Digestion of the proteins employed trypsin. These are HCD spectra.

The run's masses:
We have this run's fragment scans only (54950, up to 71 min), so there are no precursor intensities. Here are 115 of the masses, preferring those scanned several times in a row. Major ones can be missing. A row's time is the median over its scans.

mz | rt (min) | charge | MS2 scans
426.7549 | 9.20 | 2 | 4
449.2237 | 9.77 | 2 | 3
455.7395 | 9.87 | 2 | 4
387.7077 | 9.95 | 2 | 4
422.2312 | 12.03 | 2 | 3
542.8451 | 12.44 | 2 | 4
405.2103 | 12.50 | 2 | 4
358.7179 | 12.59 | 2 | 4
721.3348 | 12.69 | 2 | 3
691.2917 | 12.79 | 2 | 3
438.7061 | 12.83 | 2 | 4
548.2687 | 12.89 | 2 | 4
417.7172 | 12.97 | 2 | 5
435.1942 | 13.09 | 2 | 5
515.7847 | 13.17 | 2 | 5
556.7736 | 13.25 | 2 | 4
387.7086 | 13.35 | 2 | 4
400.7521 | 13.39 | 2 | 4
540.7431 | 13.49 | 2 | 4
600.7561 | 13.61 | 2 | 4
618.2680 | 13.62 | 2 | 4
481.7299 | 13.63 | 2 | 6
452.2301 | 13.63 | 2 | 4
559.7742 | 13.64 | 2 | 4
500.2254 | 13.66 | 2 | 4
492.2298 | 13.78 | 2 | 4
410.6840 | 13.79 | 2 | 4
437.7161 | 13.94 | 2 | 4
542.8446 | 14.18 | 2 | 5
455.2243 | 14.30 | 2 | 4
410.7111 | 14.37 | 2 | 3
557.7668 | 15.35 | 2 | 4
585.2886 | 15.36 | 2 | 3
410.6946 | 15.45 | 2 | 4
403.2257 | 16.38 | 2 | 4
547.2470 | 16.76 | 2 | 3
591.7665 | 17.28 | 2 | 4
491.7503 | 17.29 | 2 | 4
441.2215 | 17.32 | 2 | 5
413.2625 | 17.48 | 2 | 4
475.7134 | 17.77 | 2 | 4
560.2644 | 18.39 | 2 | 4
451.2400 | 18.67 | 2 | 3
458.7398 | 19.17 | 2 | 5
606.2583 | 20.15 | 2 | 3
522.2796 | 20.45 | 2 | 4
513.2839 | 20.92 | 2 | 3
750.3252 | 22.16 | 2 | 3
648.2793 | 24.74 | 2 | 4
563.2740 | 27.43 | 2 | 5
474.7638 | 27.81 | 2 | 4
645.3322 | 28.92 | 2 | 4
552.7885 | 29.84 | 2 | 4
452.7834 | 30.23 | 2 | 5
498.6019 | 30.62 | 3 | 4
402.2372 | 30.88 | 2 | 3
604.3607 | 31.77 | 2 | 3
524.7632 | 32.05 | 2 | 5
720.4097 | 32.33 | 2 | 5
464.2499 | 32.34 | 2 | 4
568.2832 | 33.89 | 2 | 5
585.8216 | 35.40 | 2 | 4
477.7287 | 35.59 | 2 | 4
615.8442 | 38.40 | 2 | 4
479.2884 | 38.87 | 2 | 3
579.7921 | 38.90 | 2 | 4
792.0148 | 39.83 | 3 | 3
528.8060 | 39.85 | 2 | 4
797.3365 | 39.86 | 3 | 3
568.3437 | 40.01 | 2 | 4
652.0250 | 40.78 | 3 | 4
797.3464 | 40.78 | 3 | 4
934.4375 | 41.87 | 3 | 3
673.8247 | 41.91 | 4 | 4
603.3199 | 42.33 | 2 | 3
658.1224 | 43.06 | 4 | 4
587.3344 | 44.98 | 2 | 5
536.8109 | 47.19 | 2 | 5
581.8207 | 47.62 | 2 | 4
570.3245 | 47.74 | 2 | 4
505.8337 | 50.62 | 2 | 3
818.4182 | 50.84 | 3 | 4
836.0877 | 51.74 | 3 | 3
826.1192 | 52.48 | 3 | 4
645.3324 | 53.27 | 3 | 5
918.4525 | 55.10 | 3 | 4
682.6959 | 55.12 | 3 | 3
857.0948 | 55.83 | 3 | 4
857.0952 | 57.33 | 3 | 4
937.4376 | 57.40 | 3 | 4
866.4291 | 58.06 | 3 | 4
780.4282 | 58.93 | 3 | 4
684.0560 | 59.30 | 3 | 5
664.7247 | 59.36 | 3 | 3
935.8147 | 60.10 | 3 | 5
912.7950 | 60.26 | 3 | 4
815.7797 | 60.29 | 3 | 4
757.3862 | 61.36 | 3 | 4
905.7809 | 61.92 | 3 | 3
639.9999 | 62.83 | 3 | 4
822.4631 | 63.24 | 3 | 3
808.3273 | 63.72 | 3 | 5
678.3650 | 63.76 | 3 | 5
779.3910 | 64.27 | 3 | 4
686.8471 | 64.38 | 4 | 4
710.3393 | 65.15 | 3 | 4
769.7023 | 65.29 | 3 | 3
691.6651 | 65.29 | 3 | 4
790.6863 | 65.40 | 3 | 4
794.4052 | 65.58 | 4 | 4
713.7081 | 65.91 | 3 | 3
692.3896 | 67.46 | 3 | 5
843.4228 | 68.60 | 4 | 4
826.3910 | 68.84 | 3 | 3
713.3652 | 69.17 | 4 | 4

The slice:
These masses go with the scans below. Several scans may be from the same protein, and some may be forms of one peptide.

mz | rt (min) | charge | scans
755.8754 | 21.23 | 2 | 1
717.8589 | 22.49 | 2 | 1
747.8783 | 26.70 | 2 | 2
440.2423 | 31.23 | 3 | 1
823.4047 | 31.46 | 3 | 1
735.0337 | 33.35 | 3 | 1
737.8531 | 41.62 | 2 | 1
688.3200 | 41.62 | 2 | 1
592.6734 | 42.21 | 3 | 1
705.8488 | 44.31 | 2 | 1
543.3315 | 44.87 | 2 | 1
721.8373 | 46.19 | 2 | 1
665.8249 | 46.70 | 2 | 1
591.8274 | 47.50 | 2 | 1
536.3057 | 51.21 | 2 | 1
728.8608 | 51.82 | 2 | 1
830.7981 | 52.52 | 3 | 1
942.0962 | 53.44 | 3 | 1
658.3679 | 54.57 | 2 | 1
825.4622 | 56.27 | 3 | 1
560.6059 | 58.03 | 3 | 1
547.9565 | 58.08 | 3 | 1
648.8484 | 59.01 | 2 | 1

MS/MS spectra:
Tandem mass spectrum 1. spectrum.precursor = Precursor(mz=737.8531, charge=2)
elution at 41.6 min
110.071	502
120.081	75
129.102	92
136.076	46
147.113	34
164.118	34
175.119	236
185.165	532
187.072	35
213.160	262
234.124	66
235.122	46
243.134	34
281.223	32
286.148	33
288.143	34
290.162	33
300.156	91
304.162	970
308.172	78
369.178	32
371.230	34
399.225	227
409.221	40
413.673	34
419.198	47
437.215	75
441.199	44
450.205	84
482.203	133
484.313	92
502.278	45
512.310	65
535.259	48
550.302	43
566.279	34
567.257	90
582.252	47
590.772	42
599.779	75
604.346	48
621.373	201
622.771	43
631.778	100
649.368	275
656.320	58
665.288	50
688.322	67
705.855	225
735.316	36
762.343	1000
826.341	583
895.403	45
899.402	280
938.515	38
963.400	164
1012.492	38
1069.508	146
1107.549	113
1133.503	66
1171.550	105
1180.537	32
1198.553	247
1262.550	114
Assignment: VIEGLHPM(+15.99)YDER [95%]
Peak identities: y6-CH4SO 762.34, y2 304.16, y6 826.34, a2 185.17, imm H 110.07, y7-CH4SO 899.40, b6 649.37, b2 213.16, y10-CH4SO 1198.55, y1 175.12, b4 399.23, p-CH4SO 2+ 705.86, a6 621.37, y7 963.40, y9-CH4SO 1069.51, y7 2+ 482.20, y10 1262.55, b10-CH4SO 1107.55, b10 1171.55, y10 2+ 631.78, a5 484.31, int IEG 300.16, y9 2+ 567.26, y7-CH4SO 2+ 450.21, int GLH 308.17, y10-CH4SO 2+ 599.78, int EGLH 437.22, y11 2+ 688.32, y9 1133.50, b5 512.31, y11-CH4SO 2+ 656.32, y5-CH4SO 665.29, y9-CH4SO 2+ 535.26, y4 582.25, imm Y 136.08, y10-H2O 2+ 622.77, y8-CH4SO 1012.49, int EG 187.07, y6 2+ 413.67, a4 371.23, int IE 243.13, y2-H2O 286.15

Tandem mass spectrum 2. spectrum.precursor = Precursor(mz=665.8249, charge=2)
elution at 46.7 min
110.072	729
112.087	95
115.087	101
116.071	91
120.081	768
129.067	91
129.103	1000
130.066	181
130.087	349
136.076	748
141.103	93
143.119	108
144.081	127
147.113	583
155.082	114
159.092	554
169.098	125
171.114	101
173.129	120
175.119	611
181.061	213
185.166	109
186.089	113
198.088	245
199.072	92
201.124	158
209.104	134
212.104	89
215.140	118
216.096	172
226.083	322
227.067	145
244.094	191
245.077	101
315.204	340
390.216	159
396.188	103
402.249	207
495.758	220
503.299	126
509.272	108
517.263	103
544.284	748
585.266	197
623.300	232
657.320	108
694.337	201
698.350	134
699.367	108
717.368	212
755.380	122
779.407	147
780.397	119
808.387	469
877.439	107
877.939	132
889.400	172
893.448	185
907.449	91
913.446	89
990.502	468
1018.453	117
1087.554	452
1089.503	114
Assignment: QDPPNFEIGWK [99%]
Peak identities: y1-H2O 129.10, imm F 120.08, y9 2+ 544.28, y1 147.11, imm W 159.09, y8 990.50, y9 1087.55, y1-NH3 130.09, b2-H2O 226.08, y8 2+ 495.76, int PPNFE 585.27, b2 244.09, y7 893.45, a2 216.10, y3 390.22, y6 779.41, b2-NH3 227.07, int PPNFEI 698.35, y4 503.30, p-NH3 2+ 657.32

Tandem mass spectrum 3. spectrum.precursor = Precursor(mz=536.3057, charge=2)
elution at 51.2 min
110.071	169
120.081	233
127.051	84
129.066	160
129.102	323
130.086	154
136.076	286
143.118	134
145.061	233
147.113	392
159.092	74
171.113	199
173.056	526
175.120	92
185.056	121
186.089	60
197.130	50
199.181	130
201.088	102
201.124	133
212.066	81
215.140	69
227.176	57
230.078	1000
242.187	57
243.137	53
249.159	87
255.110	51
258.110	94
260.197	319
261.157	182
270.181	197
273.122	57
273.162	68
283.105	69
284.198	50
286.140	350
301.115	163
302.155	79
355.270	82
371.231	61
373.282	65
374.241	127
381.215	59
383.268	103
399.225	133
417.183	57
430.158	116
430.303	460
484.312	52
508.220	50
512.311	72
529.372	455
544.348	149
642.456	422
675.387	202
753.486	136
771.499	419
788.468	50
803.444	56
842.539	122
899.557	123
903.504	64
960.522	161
Assignment: DNAELIIGVK [45%]; DNAELILGVK [45%]
The I/L forms fit the peaks equally well.
Peak identities under the best match: b2 230.08, y5 529.37, y6 642.46, y7 771.50, y1 147.11, y1-H2O 129.10, int IGV 270.18, b3 301.12, y1-NH3 130.09, y7-H2O 753.49, y8 842.54, b4 430.16, int IIGV 383.27, b2-H2O 212.07, b3-H2O 283.11, a3 273.12, int IIG 284.20
Probably mixed in: LGDIMGILNK, 2+, precursor 537.30. Ions: b2 171.11, y2 261.16, b3 286.14, y3 374.24, b4 399.23, y5 544.35, y6 675.39, y7 788.47, y8 903.50, y9 960.52

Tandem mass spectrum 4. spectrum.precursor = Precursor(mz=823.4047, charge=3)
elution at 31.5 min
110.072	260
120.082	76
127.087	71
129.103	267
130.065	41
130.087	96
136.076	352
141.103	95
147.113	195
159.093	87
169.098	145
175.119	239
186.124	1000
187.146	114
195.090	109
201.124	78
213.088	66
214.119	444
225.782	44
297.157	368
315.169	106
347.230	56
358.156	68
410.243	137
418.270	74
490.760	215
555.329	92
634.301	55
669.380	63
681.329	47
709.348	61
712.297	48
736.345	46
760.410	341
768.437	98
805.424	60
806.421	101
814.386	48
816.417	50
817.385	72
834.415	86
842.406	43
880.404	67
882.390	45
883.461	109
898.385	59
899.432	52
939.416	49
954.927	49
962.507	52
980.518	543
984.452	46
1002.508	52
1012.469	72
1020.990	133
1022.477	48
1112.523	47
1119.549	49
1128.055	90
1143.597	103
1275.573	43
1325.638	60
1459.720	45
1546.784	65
Assignment: NVTIWGNHSSTQYPDVNHATVK [99%]
Peak identities: a2 186.12, y9 980.52, b2 214.12, b3-H2O 297.16, imm Y 136.08, y1-H2O 129.10, imm H 110.07, y9 2+ 490.76, y1 147.11, b4-H2O 410.24, y18 2+ 1020.99, y8 883.46, b3 315.17, y10 1143.60, y7 768.44, y1-NH3 130.09, y5 555.33, y20 2+ 1128.06, imm W 159.09, y4-NH3 2+ 201.12, y4 418.27, y18-NH3 2+ 1012.47, p-H2O 3+ 817.39, int PD 213.09, y6 669.38, b12 1325.64, y3 347.23, int PDVNHA 634.30, y16 2+ 899.43, y9-H2O 962.51, y20-NH3 2+ 1119.55, b13-NH3 2+ 736.35, y13 1459.72, y15 2+ 842.41

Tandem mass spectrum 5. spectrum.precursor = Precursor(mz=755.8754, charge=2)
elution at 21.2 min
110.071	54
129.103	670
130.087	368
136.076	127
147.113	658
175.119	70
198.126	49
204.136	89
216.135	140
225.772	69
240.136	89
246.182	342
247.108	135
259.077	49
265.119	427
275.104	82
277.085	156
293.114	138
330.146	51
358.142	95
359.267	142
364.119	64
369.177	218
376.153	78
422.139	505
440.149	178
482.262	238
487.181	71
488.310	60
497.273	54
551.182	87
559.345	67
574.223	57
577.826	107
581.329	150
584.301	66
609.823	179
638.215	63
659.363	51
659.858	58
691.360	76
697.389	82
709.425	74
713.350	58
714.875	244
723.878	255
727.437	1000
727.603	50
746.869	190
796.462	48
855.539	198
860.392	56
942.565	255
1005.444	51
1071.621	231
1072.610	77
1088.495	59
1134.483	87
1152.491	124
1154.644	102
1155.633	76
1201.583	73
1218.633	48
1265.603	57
Assignment: EYM(+15.99)ESKPAAELVK [99%]
Peak identities: y7 727.44, y1-H2O 129.10, y1 147.11, b3-H2O 422.14, a2 265.12, y1-NH3 130.09, y2 246.18, p-CH4SO 2+ 723.88, y9 942.57, int PAAEL 482.26, y10 1071.62, int PAAE 369.18, y8 855.54, p-H2O 2+ 746.87, y11 2+ 609.82, b3 440.15, int M(+15.99)E 277.09, int PAAELV 581.33, y3 359.27, int SK 216.14, b2 293.11, imm Y 136.08, b10 1152.49, y11-CH4SO 2+ 577.83, y11-CH4SO 1154.64, int PAA 240.14, b4-H2O 551.18, b10-H2O 1134.48, b2-H2O 275.10, b3-CH4SO 376.15, y12 2+ 691.36, y7-H2O 709.43, b11-CH4SO 1201.58, y5 559.35, int M(+15.99)ES 364.12, b5-H2O 638.22, y4 488.31, b10-CH4SO 1088.50, y12-CH4SO 2+ 659.36, b9-H2O 1005.44, int M(+15.99)E-H2O 259.08, int SK-H2O 198.13, y11 1218.63

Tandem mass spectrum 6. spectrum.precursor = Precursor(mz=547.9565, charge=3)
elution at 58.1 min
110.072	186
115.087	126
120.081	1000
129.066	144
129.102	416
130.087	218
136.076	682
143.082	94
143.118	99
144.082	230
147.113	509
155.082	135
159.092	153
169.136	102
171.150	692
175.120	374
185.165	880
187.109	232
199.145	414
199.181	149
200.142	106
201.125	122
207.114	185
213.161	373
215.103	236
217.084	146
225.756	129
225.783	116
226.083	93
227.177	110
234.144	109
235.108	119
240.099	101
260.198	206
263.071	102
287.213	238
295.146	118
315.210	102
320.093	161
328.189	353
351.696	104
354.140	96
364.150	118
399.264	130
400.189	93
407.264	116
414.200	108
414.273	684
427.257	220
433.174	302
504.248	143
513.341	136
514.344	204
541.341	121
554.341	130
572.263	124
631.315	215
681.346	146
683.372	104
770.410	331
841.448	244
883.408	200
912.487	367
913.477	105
Assignment: VVIGM(+15.99)DVAASEFFLK [99%]
Peak identities: imm F 120.08, a2 171.15, y1 147.11, y1-H2O 129.10, b2 199.15, y8 912.49, y6 770.41, int IGM(+15.99)D 433.17, y7 841.45, y1-NH3 130.09, b6 631.32, y2 260.20, int GM(+15.99)D 320.09, y4 554.34, int SEF 364.15, y3 407.26, y5 683.37

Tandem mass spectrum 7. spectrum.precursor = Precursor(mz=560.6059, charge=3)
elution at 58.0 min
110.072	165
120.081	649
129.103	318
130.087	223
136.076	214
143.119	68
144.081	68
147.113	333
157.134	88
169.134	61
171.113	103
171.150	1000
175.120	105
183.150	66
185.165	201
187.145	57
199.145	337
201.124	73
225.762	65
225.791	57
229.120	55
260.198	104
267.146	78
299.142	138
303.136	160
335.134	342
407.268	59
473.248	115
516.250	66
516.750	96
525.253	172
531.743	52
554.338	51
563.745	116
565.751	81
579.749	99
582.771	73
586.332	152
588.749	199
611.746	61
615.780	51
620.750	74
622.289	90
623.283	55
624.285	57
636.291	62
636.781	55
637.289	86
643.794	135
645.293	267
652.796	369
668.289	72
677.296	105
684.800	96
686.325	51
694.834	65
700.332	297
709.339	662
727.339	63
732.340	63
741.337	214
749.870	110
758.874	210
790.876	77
Against scan 6, this peptide measures about 37.95 Da heavier. Shared peaks include scan 6's b2, y1, y2, y3 and y4.
Assignment: VVIGM(+15.99)DVAASEFFLK with a calcium ion in place of two protons (+37.947 Da) (unlocalised) [90%]
Peak identities: a2 171.15, y13-CH4SO 2+ 709.34, imm F 120.08, y12-CH4SO 2+ 652.80, b2 199.15, y1 147.11, y1-H2O 129.10, y1-NH3 130.09, y13 2+ 741.34, y14-CH4SO 2+ 758.87, y2 260.20, y12 2+ 684.80, y14 2+ 790.88, y10 2+ 582.77, y13-H2O 2+ 732.34, y3 407.27, y4 554.34

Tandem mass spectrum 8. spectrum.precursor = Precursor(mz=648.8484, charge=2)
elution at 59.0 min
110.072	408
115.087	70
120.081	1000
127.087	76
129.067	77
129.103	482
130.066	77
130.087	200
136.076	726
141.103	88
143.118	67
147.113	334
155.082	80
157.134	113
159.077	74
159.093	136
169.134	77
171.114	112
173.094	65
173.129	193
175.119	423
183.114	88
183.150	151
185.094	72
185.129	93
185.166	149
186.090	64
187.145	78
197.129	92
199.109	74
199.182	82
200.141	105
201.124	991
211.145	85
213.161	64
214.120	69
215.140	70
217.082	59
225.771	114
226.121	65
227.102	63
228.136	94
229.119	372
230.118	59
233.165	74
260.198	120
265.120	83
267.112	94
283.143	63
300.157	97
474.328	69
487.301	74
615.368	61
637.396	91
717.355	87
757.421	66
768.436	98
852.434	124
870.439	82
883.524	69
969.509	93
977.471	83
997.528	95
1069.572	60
Assignment: DIATQMYTILK [99%]
Peak identities: a2 201.12, imm Y 136.08, y1-H2O 129.10, b2 229.12, y1 147.11, y1-NH3 130.09, y2 260.20, y6 768.44, b3 300.16, y8 997.53, y5 637.40, y4 474.33

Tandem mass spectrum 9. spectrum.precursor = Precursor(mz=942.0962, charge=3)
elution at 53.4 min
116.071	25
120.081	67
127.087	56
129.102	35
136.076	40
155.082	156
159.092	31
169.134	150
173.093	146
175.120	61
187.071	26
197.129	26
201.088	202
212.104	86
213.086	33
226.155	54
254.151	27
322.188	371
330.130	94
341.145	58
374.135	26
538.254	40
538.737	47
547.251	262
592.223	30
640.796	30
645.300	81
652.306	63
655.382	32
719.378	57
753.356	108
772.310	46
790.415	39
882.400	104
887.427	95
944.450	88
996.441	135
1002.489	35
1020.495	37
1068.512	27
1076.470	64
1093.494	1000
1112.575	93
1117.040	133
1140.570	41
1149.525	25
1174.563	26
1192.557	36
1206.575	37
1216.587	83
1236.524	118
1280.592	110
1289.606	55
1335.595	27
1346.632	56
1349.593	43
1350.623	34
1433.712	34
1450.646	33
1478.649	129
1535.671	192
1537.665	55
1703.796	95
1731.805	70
Assignment: AEEFDPERFDLEGPVPNETNTDFR [99%]
Peak identities: y9 1093.49, y2 322.19, y9 2+ 547.25, b2 201.09, b13 1535.67, int GP 155.08, int PV-CO 169.13, a2 173.09, y8 996.44, y19 2+ 1117.04, b12 1478.65, b10 1236.52, y6 753.36, y7 882.40, y15 1703.80, b3 330.13, int PN 212.10, int PERFD 645.30, b15 1731.81, imm F 120.08, y9-NH3 1076.47, y5 652.31, y1 175.12, int PNE 341.15, int GP-CO 127.09, y12 1346.63, y11 1289.61, y9-NH3 2+ 538.74, b11 1349.59, y10 1192.56, int DP 213.09, a12 1450.65, b5 592.22, y18 2+ 1068.51, int GPV 254.15, int EG 187.07, int PV 197.13, y20 2+ 1174.56

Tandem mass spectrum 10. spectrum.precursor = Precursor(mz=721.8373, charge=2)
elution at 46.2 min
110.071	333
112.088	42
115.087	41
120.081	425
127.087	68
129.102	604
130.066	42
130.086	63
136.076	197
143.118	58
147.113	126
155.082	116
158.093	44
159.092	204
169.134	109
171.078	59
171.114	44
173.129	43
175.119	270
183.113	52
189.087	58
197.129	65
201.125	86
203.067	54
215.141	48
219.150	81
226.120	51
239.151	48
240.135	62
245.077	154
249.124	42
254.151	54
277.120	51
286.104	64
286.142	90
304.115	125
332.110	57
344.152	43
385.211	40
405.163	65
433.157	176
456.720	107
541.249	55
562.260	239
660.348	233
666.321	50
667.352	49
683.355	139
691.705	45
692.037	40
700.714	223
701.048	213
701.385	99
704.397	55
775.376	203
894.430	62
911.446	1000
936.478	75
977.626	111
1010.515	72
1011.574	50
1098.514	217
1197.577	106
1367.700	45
Assignment: TSDEVPMPTYFR [99%]
Peak identities: y7 911.45, imm F 120.08, y1 175.12, imm Y 136.08, b4 433.16, y5 683.36, b3 304.12, y8 1010.52, a4 405.16, b3-H2O 286.10, b2-H2O 171.08, b2 189.09, int SDE 332.11, y5-NH3 666.32, y1-NH3 158.09, imm R-NH3 112.09

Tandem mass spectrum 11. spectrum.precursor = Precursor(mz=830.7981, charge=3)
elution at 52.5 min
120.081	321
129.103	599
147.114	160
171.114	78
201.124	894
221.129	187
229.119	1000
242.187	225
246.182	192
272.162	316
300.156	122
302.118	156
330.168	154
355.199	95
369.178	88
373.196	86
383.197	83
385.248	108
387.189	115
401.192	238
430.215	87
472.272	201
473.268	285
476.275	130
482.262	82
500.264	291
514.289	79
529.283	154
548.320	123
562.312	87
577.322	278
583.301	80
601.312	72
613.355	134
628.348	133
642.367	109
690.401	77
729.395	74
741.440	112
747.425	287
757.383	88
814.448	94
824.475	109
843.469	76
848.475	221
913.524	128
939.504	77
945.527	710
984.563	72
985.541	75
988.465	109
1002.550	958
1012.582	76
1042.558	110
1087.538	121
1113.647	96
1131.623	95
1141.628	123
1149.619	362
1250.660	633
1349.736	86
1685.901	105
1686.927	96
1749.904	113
Assignment: VETGVIKPGM(+15.99)LVTFGPTGLTTEVK [60%]; VETGVLKPGM(+15.99)LVTFGPTGLTTEVK [30%]
The I/L forms fit the peaks equally well.
Peak identities under the best match: b2 229.12, y10 1002.55, a2 201.12, y9 945.53, y12 1250.66, y1-H2O 129.10, y11 1149.62, imm F 120.08, int TGL 272.16, y7 747.43, y9 2+ 473.27, y5 577.32, int IK 242.19, y8 848.48, y2 246.18, y1 147.11, int PGM(+15.99) 302.12, b3 330.17, y4 476.28, b11 1141.63, b4 387.19, y22 2+ 1131.62, b4-H2O 369.18, int KPGM(+15.99) 430.22, b11-H2O 2+ 562.31, y13 1349.74, int GL 171.11, y6 690.40

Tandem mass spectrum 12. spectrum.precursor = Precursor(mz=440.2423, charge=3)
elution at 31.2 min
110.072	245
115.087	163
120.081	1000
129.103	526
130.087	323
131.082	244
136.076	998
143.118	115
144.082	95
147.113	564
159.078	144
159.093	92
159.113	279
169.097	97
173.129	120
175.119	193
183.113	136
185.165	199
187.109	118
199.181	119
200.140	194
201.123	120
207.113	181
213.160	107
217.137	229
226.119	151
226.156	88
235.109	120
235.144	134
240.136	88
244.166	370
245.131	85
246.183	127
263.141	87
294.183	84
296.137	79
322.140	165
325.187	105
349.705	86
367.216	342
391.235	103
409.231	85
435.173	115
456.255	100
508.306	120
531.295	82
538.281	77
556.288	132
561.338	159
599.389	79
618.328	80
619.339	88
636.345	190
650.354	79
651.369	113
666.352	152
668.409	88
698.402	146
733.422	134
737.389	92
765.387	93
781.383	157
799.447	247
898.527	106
Assignment: VSAYVTHGIFPK [99%]
Peak identities: imm F 120.08, imm Y 136.08, y1 147.11, y1-H2O 129.10, y2 244.17, y1-NH3 130.09, a2 159.11, y7 799.45, imm H 110.07, int SA-CO 131.08, int AY-CO 207.11, int SAY 322.14, y5 561.34, y6 698.40, int SA 159.08, int VT-H2O 183.11, int YV-CO 235.14, int VT 201.12, int VT-CO 173.13, int AY 235.11, b2 187.11, y8 898.53, y3 391.24, b2-H2O 169.10, y2-H2O 226.16, b3-H2O 240.14, int YV 263.14, y6 2+ 349.71, int FP 245.13, y9 2+ 531.30, int THG 296.14, b10 2+ 538.28

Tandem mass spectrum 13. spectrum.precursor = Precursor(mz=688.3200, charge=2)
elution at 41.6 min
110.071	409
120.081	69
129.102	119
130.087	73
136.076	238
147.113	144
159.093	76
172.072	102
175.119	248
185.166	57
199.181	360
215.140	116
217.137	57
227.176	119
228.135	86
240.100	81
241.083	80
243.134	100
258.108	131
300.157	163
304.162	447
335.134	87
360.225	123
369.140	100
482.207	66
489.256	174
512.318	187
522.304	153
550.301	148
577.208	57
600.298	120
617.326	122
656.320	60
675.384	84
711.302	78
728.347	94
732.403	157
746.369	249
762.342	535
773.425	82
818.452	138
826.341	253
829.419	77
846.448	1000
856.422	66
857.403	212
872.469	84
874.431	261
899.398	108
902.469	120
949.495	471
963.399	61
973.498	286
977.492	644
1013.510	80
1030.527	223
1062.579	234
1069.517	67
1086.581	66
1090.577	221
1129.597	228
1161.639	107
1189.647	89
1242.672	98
Against scan 1, this peptide measures about 99.07 Da lighter. Recurring here: that scan's y1, y2, y6, y7 and y7 2+. Moved by the same mass: that scan's b4 to 300.16 (b3 here), b6 to 550.30 (b5 here).
Assignment: IEGLHPM(+15.99)YDER [95%]
Peak identities: y6-CH4SO 762.34, y2 304.16, imm H 110.07, y6 826.34, y1 175.12, imm Y 136.08, b3 300.16, a5 522.30, b5 550.30, a2 215.14, y7-CH4SO 899.40, b2 243.13, y7 2+ 482.21, y7 963.40, p-CH4SO 2+ 656.32

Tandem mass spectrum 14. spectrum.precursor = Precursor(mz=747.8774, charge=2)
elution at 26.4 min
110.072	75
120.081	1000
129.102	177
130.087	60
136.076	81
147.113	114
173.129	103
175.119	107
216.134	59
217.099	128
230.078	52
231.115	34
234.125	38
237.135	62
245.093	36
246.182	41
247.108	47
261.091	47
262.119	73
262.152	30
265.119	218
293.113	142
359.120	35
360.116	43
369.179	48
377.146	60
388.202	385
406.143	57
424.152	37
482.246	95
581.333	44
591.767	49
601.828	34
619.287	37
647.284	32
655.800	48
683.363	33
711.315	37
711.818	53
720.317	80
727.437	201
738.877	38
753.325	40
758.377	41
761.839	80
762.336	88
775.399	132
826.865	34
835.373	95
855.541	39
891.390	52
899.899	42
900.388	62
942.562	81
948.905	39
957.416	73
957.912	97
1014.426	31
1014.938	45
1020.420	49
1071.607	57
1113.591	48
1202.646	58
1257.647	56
Relative to scan 5, this peptide measures about 16.00 Da lighter. Shared peaks include that scan's b2, y1, y2, y7, y9 and y10. Shifted by that mass, divided by the ion's charge: that scan's b3 to 424.15, y11 to 1202.65, y11 2+ to 601.83, y12 2+ to 683.36.
Assignment: EYMESKPAAELVK [99%]
Peak identities: a2 265.12, y7 727.44, y1-H2O 129.10, b2 293.11, y1 147.11, imm Y 136.08, y9 942.56, y1-NH3 130.09, y11 1202.65, y10 1071.61, b3-H2O 406.14, int PAAE 369.18, int PAAELV 581.33, y2 246.18, p-H2O 2+ 738.88, b3 424.15, y11 2+ 601.83, y12 2+ 683.36

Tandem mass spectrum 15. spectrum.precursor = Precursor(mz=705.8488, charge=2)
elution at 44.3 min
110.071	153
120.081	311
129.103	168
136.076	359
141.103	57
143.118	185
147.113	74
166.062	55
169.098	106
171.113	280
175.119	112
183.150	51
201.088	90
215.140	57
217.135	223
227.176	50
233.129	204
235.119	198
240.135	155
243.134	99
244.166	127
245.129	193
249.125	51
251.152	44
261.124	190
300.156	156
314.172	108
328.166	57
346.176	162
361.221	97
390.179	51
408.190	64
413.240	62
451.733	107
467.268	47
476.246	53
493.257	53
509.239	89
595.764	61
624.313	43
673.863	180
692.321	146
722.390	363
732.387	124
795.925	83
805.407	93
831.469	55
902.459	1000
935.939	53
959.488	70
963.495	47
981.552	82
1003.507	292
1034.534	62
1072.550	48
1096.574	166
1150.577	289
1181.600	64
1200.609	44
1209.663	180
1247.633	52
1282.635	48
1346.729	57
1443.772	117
Assignment: YPFTPLSEDVSR [99%]
Peak identities: y8 902.46, imm Y 136.08, imm F 120.08, y9 1003.51, y10 1150.58, int PF-CO 217.14, a2 233.13, int PF 245.13, b2 261.12, int PFT 346.18, y6 692.32, y1 175.12, y8 2+ 451.73, y3 361.22, y7 805.41, b4 509.24, b3 408.19, int PFT-H2O 328.17, y9-H2O 2+ 493.26, y4 476.25, y11 1247.63, int FT 249.13, b3-H2O 390.18, y11 2+ 624.31

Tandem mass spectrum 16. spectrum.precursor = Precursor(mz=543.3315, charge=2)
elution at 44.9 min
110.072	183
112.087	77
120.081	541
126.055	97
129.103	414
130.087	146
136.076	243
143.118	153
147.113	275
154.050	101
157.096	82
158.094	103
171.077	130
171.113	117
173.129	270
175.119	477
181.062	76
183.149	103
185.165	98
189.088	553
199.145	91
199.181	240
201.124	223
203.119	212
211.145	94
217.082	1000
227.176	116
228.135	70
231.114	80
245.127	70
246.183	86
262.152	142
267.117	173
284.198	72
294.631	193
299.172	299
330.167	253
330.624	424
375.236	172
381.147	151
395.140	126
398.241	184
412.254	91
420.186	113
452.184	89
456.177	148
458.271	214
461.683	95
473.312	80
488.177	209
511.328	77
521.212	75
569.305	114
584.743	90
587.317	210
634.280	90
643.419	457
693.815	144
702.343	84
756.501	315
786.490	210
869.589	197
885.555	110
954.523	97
Assignment: SELLGIQVVK [99%]
Peak identities: b2 217.08, a2 189.09, y6 643.42, y1-H2O 129.10, y7 756.50, int GIQ 299.17, y1 147.11, b3 330.17, y8 869.59, int GIQV 398.24, y1-NH3 130.09, y2 246.18, y4 473.31, int LLG 284.20

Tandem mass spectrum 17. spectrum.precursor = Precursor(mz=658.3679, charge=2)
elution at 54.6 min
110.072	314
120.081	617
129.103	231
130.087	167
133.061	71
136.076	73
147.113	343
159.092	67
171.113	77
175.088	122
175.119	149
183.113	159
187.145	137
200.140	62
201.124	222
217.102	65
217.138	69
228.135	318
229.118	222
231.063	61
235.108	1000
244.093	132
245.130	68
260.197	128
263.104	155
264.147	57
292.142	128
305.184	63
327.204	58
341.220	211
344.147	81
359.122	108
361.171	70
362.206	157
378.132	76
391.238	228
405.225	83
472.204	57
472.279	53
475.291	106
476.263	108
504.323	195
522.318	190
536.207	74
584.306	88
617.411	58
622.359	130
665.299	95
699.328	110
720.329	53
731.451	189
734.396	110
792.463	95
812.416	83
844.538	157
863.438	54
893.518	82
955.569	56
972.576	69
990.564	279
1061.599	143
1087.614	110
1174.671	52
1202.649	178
Assignment: IDDQLNIIMIK [99%]
Peak identities: y1 147.11, y1-H2O 129.10, y3 391.24, b2 229.12, a2 201.12, int LNI 341.22, y4 504.32, y6 731.45, y10 1202.65, y1-NH3 130.09, y7 844.54, y2 260.20, y9 1087.61, b6 699.33, int DDQ 359.12, b7 812.42, b3 344.15, y5 617.41, b4 472.20, y8-NH3 955.57

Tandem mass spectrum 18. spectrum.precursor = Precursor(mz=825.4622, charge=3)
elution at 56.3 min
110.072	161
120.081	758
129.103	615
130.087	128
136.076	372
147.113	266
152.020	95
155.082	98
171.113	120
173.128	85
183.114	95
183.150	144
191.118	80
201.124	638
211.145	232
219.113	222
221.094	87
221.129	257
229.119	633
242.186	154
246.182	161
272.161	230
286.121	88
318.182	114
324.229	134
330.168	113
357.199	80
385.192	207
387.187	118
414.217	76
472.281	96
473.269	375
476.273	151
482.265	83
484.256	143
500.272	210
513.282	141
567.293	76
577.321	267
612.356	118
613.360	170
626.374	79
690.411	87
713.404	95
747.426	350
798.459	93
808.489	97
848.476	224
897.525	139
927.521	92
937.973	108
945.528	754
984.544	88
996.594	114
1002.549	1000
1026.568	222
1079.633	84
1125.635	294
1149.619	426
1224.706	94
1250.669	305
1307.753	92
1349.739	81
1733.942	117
Assignment: VETGVIKPGMLVTFGPTGLTTEVK [60%]; VETGVLKPGMLVTFGPTGLTTEVK [30%]
The I/L forms fit the peaks equally well.
Peak identities under the best match: y10 1002.55, imm F 120.08, y9 945.53, a2 201.12, b2 229.12, y1-H2O 129.10, y11 1149.62, y9 2+ 473.27, y7 747.43, y12 1250.67, b11 1125.64, y5 577.32, y1 147.11, int TGL 272.16, y8 848.48, y2 246.18, int IK 242.19, y4 476.27, y1-NH3 130.09, int GL 171.11, b4 387.19, b3 330.17, int PG 155.08, b12 1224.71, y9-H2O 927.52, b13-H2O 1307.75, int PGM 286.12, y10-H2O 984.54, y6 690.41, y13 1349.74, int KPGM 414.22

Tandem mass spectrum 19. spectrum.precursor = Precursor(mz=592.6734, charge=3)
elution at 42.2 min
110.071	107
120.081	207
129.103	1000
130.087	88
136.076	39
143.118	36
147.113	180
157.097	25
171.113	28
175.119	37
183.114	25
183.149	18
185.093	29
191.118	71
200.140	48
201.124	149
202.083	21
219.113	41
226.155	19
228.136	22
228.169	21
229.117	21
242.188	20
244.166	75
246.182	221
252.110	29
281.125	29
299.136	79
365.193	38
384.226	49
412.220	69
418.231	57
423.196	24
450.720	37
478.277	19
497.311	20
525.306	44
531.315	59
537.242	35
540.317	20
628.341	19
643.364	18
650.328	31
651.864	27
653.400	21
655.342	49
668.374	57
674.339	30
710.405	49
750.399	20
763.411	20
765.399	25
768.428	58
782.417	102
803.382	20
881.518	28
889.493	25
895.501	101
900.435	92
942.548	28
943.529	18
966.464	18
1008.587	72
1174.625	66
Assignment: DLKPSNLLINHIGDVK [99%]
Peak identities: y1-H2O 129.10, y2 246.18, y1 147.11, a2 201.12, imm H 110.07, y7 782.42, y8 895.50, y1-NH3 130.09, int PSN 299.14, y9 1008.59, int PSNL 412.22, y5 531.32, b7 768.43, y4 418.23, y6 668.37, y13 2+ 710.41, b6 655.34, int PSNLL 525.31, int INH 365.19, int PSN-H2O 281.13, b8 881.52, int HIGD 423.20, b2 229.12, y2-H2O 228.17, int LINH 478.28

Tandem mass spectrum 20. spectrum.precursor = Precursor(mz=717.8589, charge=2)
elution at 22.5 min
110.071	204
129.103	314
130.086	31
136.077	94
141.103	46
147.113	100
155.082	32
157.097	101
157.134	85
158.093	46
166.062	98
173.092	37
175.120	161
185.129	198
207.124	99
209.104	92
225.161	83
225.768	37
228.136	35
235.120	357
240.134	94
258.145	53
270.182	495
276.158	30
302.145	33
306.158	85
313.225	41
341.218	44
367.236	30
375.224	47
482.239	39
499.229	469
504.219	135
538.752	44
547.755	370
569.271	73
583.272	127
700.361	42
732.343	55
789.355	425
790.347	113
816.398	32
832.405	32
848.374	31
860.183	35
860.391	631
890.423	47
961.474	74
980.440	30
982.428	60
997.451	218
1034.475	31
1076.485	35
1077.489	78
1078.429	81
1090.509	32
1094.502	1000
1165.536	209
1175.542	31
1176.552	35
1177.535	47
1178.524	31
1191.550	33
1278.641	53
Assignment: GVIAPHAGYSYSGR [99%]
Peak identities: y10 1094.50, y8 860.39, b3 270.18, y9 2+ 499.23, y7 789.36, y10 2+ 547.76, int PH 235.12, a2 129.10, y9 997.45, y11 1165.54, imm H 110.07, int IA 185.13, y1 175.12, y11 2+ 583.27, b2 157.10, int PH-CO 207.12, imm Y 136.08, int HA 209.10, int IA-CO 157.13, int APH 306.16, y10-NH3 1077.49, y5 569.27, y6 732.34, y12 1278.64, y1-NH3 158.09, y10-H2O 2+ 538.75, b4 341.22, a4 313.23, y4 482.24, y10-H2O 1076.49, y3-NH3 302.15

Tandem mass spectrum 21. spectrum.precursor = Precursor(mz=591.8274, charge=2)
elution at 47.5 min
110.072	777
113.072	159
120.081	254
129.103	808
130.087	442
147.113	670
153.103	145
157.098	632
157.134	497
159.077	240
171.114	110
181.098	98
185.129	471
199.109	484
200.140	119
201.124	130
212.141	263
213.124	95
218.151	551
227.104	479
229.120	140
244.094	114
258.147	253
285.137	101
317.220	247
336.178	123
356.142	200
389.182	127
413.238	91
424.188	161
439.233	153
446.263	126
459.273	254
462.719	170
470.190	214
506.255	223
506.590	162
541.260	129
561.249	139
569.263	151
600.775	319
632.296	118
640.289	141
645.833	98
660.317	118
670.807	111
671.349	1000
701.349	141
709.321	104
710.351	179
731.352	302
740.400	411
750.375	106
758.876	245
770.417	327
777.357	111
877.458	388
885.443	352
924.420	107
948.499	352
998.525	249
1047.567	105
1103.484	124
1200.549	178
Assignment: ALLDVPDNLGR [90%]
Peak identities: y6 671.35, a2 157.13, b2 185.13, y8 885.44, y7 770.42, y4 459.27, y9 998.53, y6 2+ 336.18, b4 413.24
Probably mixed in: VGTPEENVAHFFEVAK, 3+, precursor 591.97. Ions: y1 147.11, b2 157.10, y2 218.15, b3 258.15, y3 317.22, y4 446.26, y6 740.40, y7 877.46, y8 948.50, y9 1047.57

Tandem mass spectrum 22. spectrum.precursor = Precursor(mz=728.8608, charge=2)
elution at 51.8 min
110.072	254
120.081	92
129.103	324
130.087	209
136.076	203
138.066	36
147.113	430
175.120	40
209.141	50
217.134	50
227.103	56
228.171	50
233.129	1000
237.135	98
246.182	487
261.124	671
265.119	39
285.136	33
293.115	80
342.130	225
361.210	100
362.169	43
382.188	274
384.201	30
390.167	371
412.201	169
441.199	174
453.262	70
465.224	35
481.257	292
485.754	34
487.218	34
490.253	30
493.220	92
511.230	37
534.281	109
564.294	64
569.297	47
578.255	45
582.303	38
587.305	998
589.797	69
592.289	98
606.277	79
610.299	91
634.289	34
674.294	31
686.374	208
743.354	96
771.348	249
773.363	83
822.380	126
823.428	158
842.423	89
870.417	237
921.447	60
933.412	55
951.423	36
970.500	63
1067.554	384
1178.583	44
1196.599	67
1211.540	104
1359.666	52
Assignment: PYEPFHVPEDVK [99%]
Peak identities: a2 233.13, y5 587.31, b2 261.12, y2 246.18, y1 147.11, y9 1067.55, b3 390.17, y1-H2O 129.10, int PFHV 481.26, int PFH 382.19, imm H 110.07, b6 771.35, b7 870.42, int PED 342.13, y1-NH3 130.09, y6 686.37, imm Y 136.08, int VPED 441.20, y7 823.43, y9 2+ 534.28, b10 1211.54, y3 361.21, int HV 237.14, a6 743.35, imm F 120.08, a7 842.42, int YE 293.12, b10 2+ 606.28, y10-H2O 2+ 589.80, y10 1196.60, y8 970.50, int EP 227.10, y11 1359.67, y2-H2O 228.17, int HV-CO 209.14, y5-H2O 569.30, y10-H2O 1178.58, a3 362.17, int YE-CO 265.12, int EPFH 511.23, y8 2+ 485.75, b4 487.22, b5 634.29, int FH 285.14, int FHV 384.20, y4 490.25

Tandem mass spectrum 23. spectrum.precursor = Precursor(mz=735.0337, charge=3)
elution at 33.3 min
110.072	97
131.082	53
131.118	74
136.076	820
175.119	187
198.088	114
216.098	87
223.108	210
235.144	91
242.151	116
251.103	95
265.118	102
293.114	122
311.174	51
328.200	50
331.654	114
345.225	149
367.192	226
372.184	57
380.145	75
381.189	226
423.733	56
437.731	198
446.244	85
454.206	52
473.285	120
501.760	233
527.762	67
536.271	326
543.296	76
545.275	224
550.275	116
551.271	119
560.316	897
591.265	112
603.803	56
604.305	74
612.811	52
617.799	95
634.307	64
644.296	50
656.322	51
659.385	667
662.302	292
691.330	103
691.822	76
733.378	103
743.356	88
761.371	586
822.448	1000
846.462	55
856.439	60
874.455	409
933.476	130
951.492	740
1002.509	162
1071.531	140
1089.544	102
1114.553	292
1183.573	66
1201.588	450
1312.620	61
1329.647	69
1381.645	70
Assignment: GTGTHHAVLQSYEYVSQGLR [99%]
Peak identities: y7 822.45, y5 560.32, imm Y 136.08, y8 951.49, y6 659.39, b8 761.37, y10 1201.59, b9 874.46, b11-H2O 2+ 536.27, b7 662.30, y9 1114.55, b10 2+ 501.76, b8 2+ 381.19, b11 2+ 545.28, int SY-CO 223.11, b9 2+ 437.73, y1 175.12, b10 1002.51, y3 345.23, b11-H2O 1071.53, y8-H2O 933.48, int YE 293.11, y4 473.29, int LQ 242.15, b3-H2O 198.09, b7 2+ 331.65, b6 591.27, a8 733.38, b13 2+ 691.33, b11 1089.54, int YE-CO 265.12, imm H 110.07, int SY 251.10, b12-H2O 2+ 617.80, b8-H2O 743.36, b3 216.10, int SYE 380.15, b13 1381.65, y11 1329.65, y10-H2O 1183.57, a7 634.31, y11-NH3 1312.62, b9-H2O 856.44, b8-H2O 2+ 372.18, a9 846.46, a2 131.08, b5 454.21, y11-H2O 2+ 656.32, b7-H2O 644.30, y3-NH3 328.20

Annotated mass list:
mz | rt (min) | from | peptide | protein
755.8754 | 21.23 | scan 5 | EYM(+15.99)ESKPAAELVK | -
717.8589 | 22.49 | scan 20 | GVIAPHAGYSYSGR | -
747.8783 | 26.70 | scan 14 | EYMESKPAAELVK | -
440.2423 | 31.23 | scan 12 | VSAYVTHGIFPK | -
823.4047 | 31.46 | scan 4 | NVTIWGNHSSTQYPDVNHATVK | -
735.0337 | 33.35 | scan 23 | GTGTHHAVLQSYEYVSQGLR | -
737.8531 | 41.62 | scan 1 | VIEGLHPM(+15.99)YDER | Phosphoribulokinase, chloroplastic (P26302)
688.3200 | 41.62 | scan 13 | IEGLHPM(+15.99)YDER | Phosphoribulokinase, chloroplastic (P26302)
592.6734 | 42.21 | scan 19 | DLKPSNLLINHIGDVK | -
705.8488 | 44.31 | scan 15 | YPFTPLSEDVSR | -
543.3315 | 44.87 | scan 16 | SELLGIQVVK | -
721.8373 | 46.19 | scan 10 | TSDEVPMPTYFR | -
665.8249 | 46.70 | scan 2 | QDPPNFEIGWK | -
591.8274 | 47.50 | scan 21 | ALLDVPDNLGR | -
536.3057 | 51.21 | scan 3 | DNAELIIGVK (I or L uncertain) | -
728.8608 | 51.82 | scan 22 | PYEPFHVPEDVK | -
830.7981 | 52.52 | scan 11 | VETGVIKPGM(+15.99)LVTFGPTGLTTEVK (I or L uncertain) | -
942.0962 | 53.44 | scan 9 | AEEFDPERFDLEGPVPNETNTDFR | -
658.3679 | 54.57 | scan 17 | IDDQLNIIMIK | -
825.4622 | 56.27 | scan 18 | VETGVIKPGMLVTFGPTGLTTEVK (I or L uncertain) | -
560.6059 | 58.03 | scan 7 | VVIGM(+15.99)DVAASEFFLK + a calcium ion in place of two protons (+37.947 Da) (site open) | -
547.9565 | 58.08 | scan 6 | VVIGM(+15.99)DVAASEFFLK | -
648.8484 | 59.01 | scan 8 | DIATQMYTILK | -

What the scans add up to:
- Scans 1 and 13: 2 peptides of Phosphoribulokinase, chloroplastic (P26302). These scans cover residues 176-187 of its 404 residues.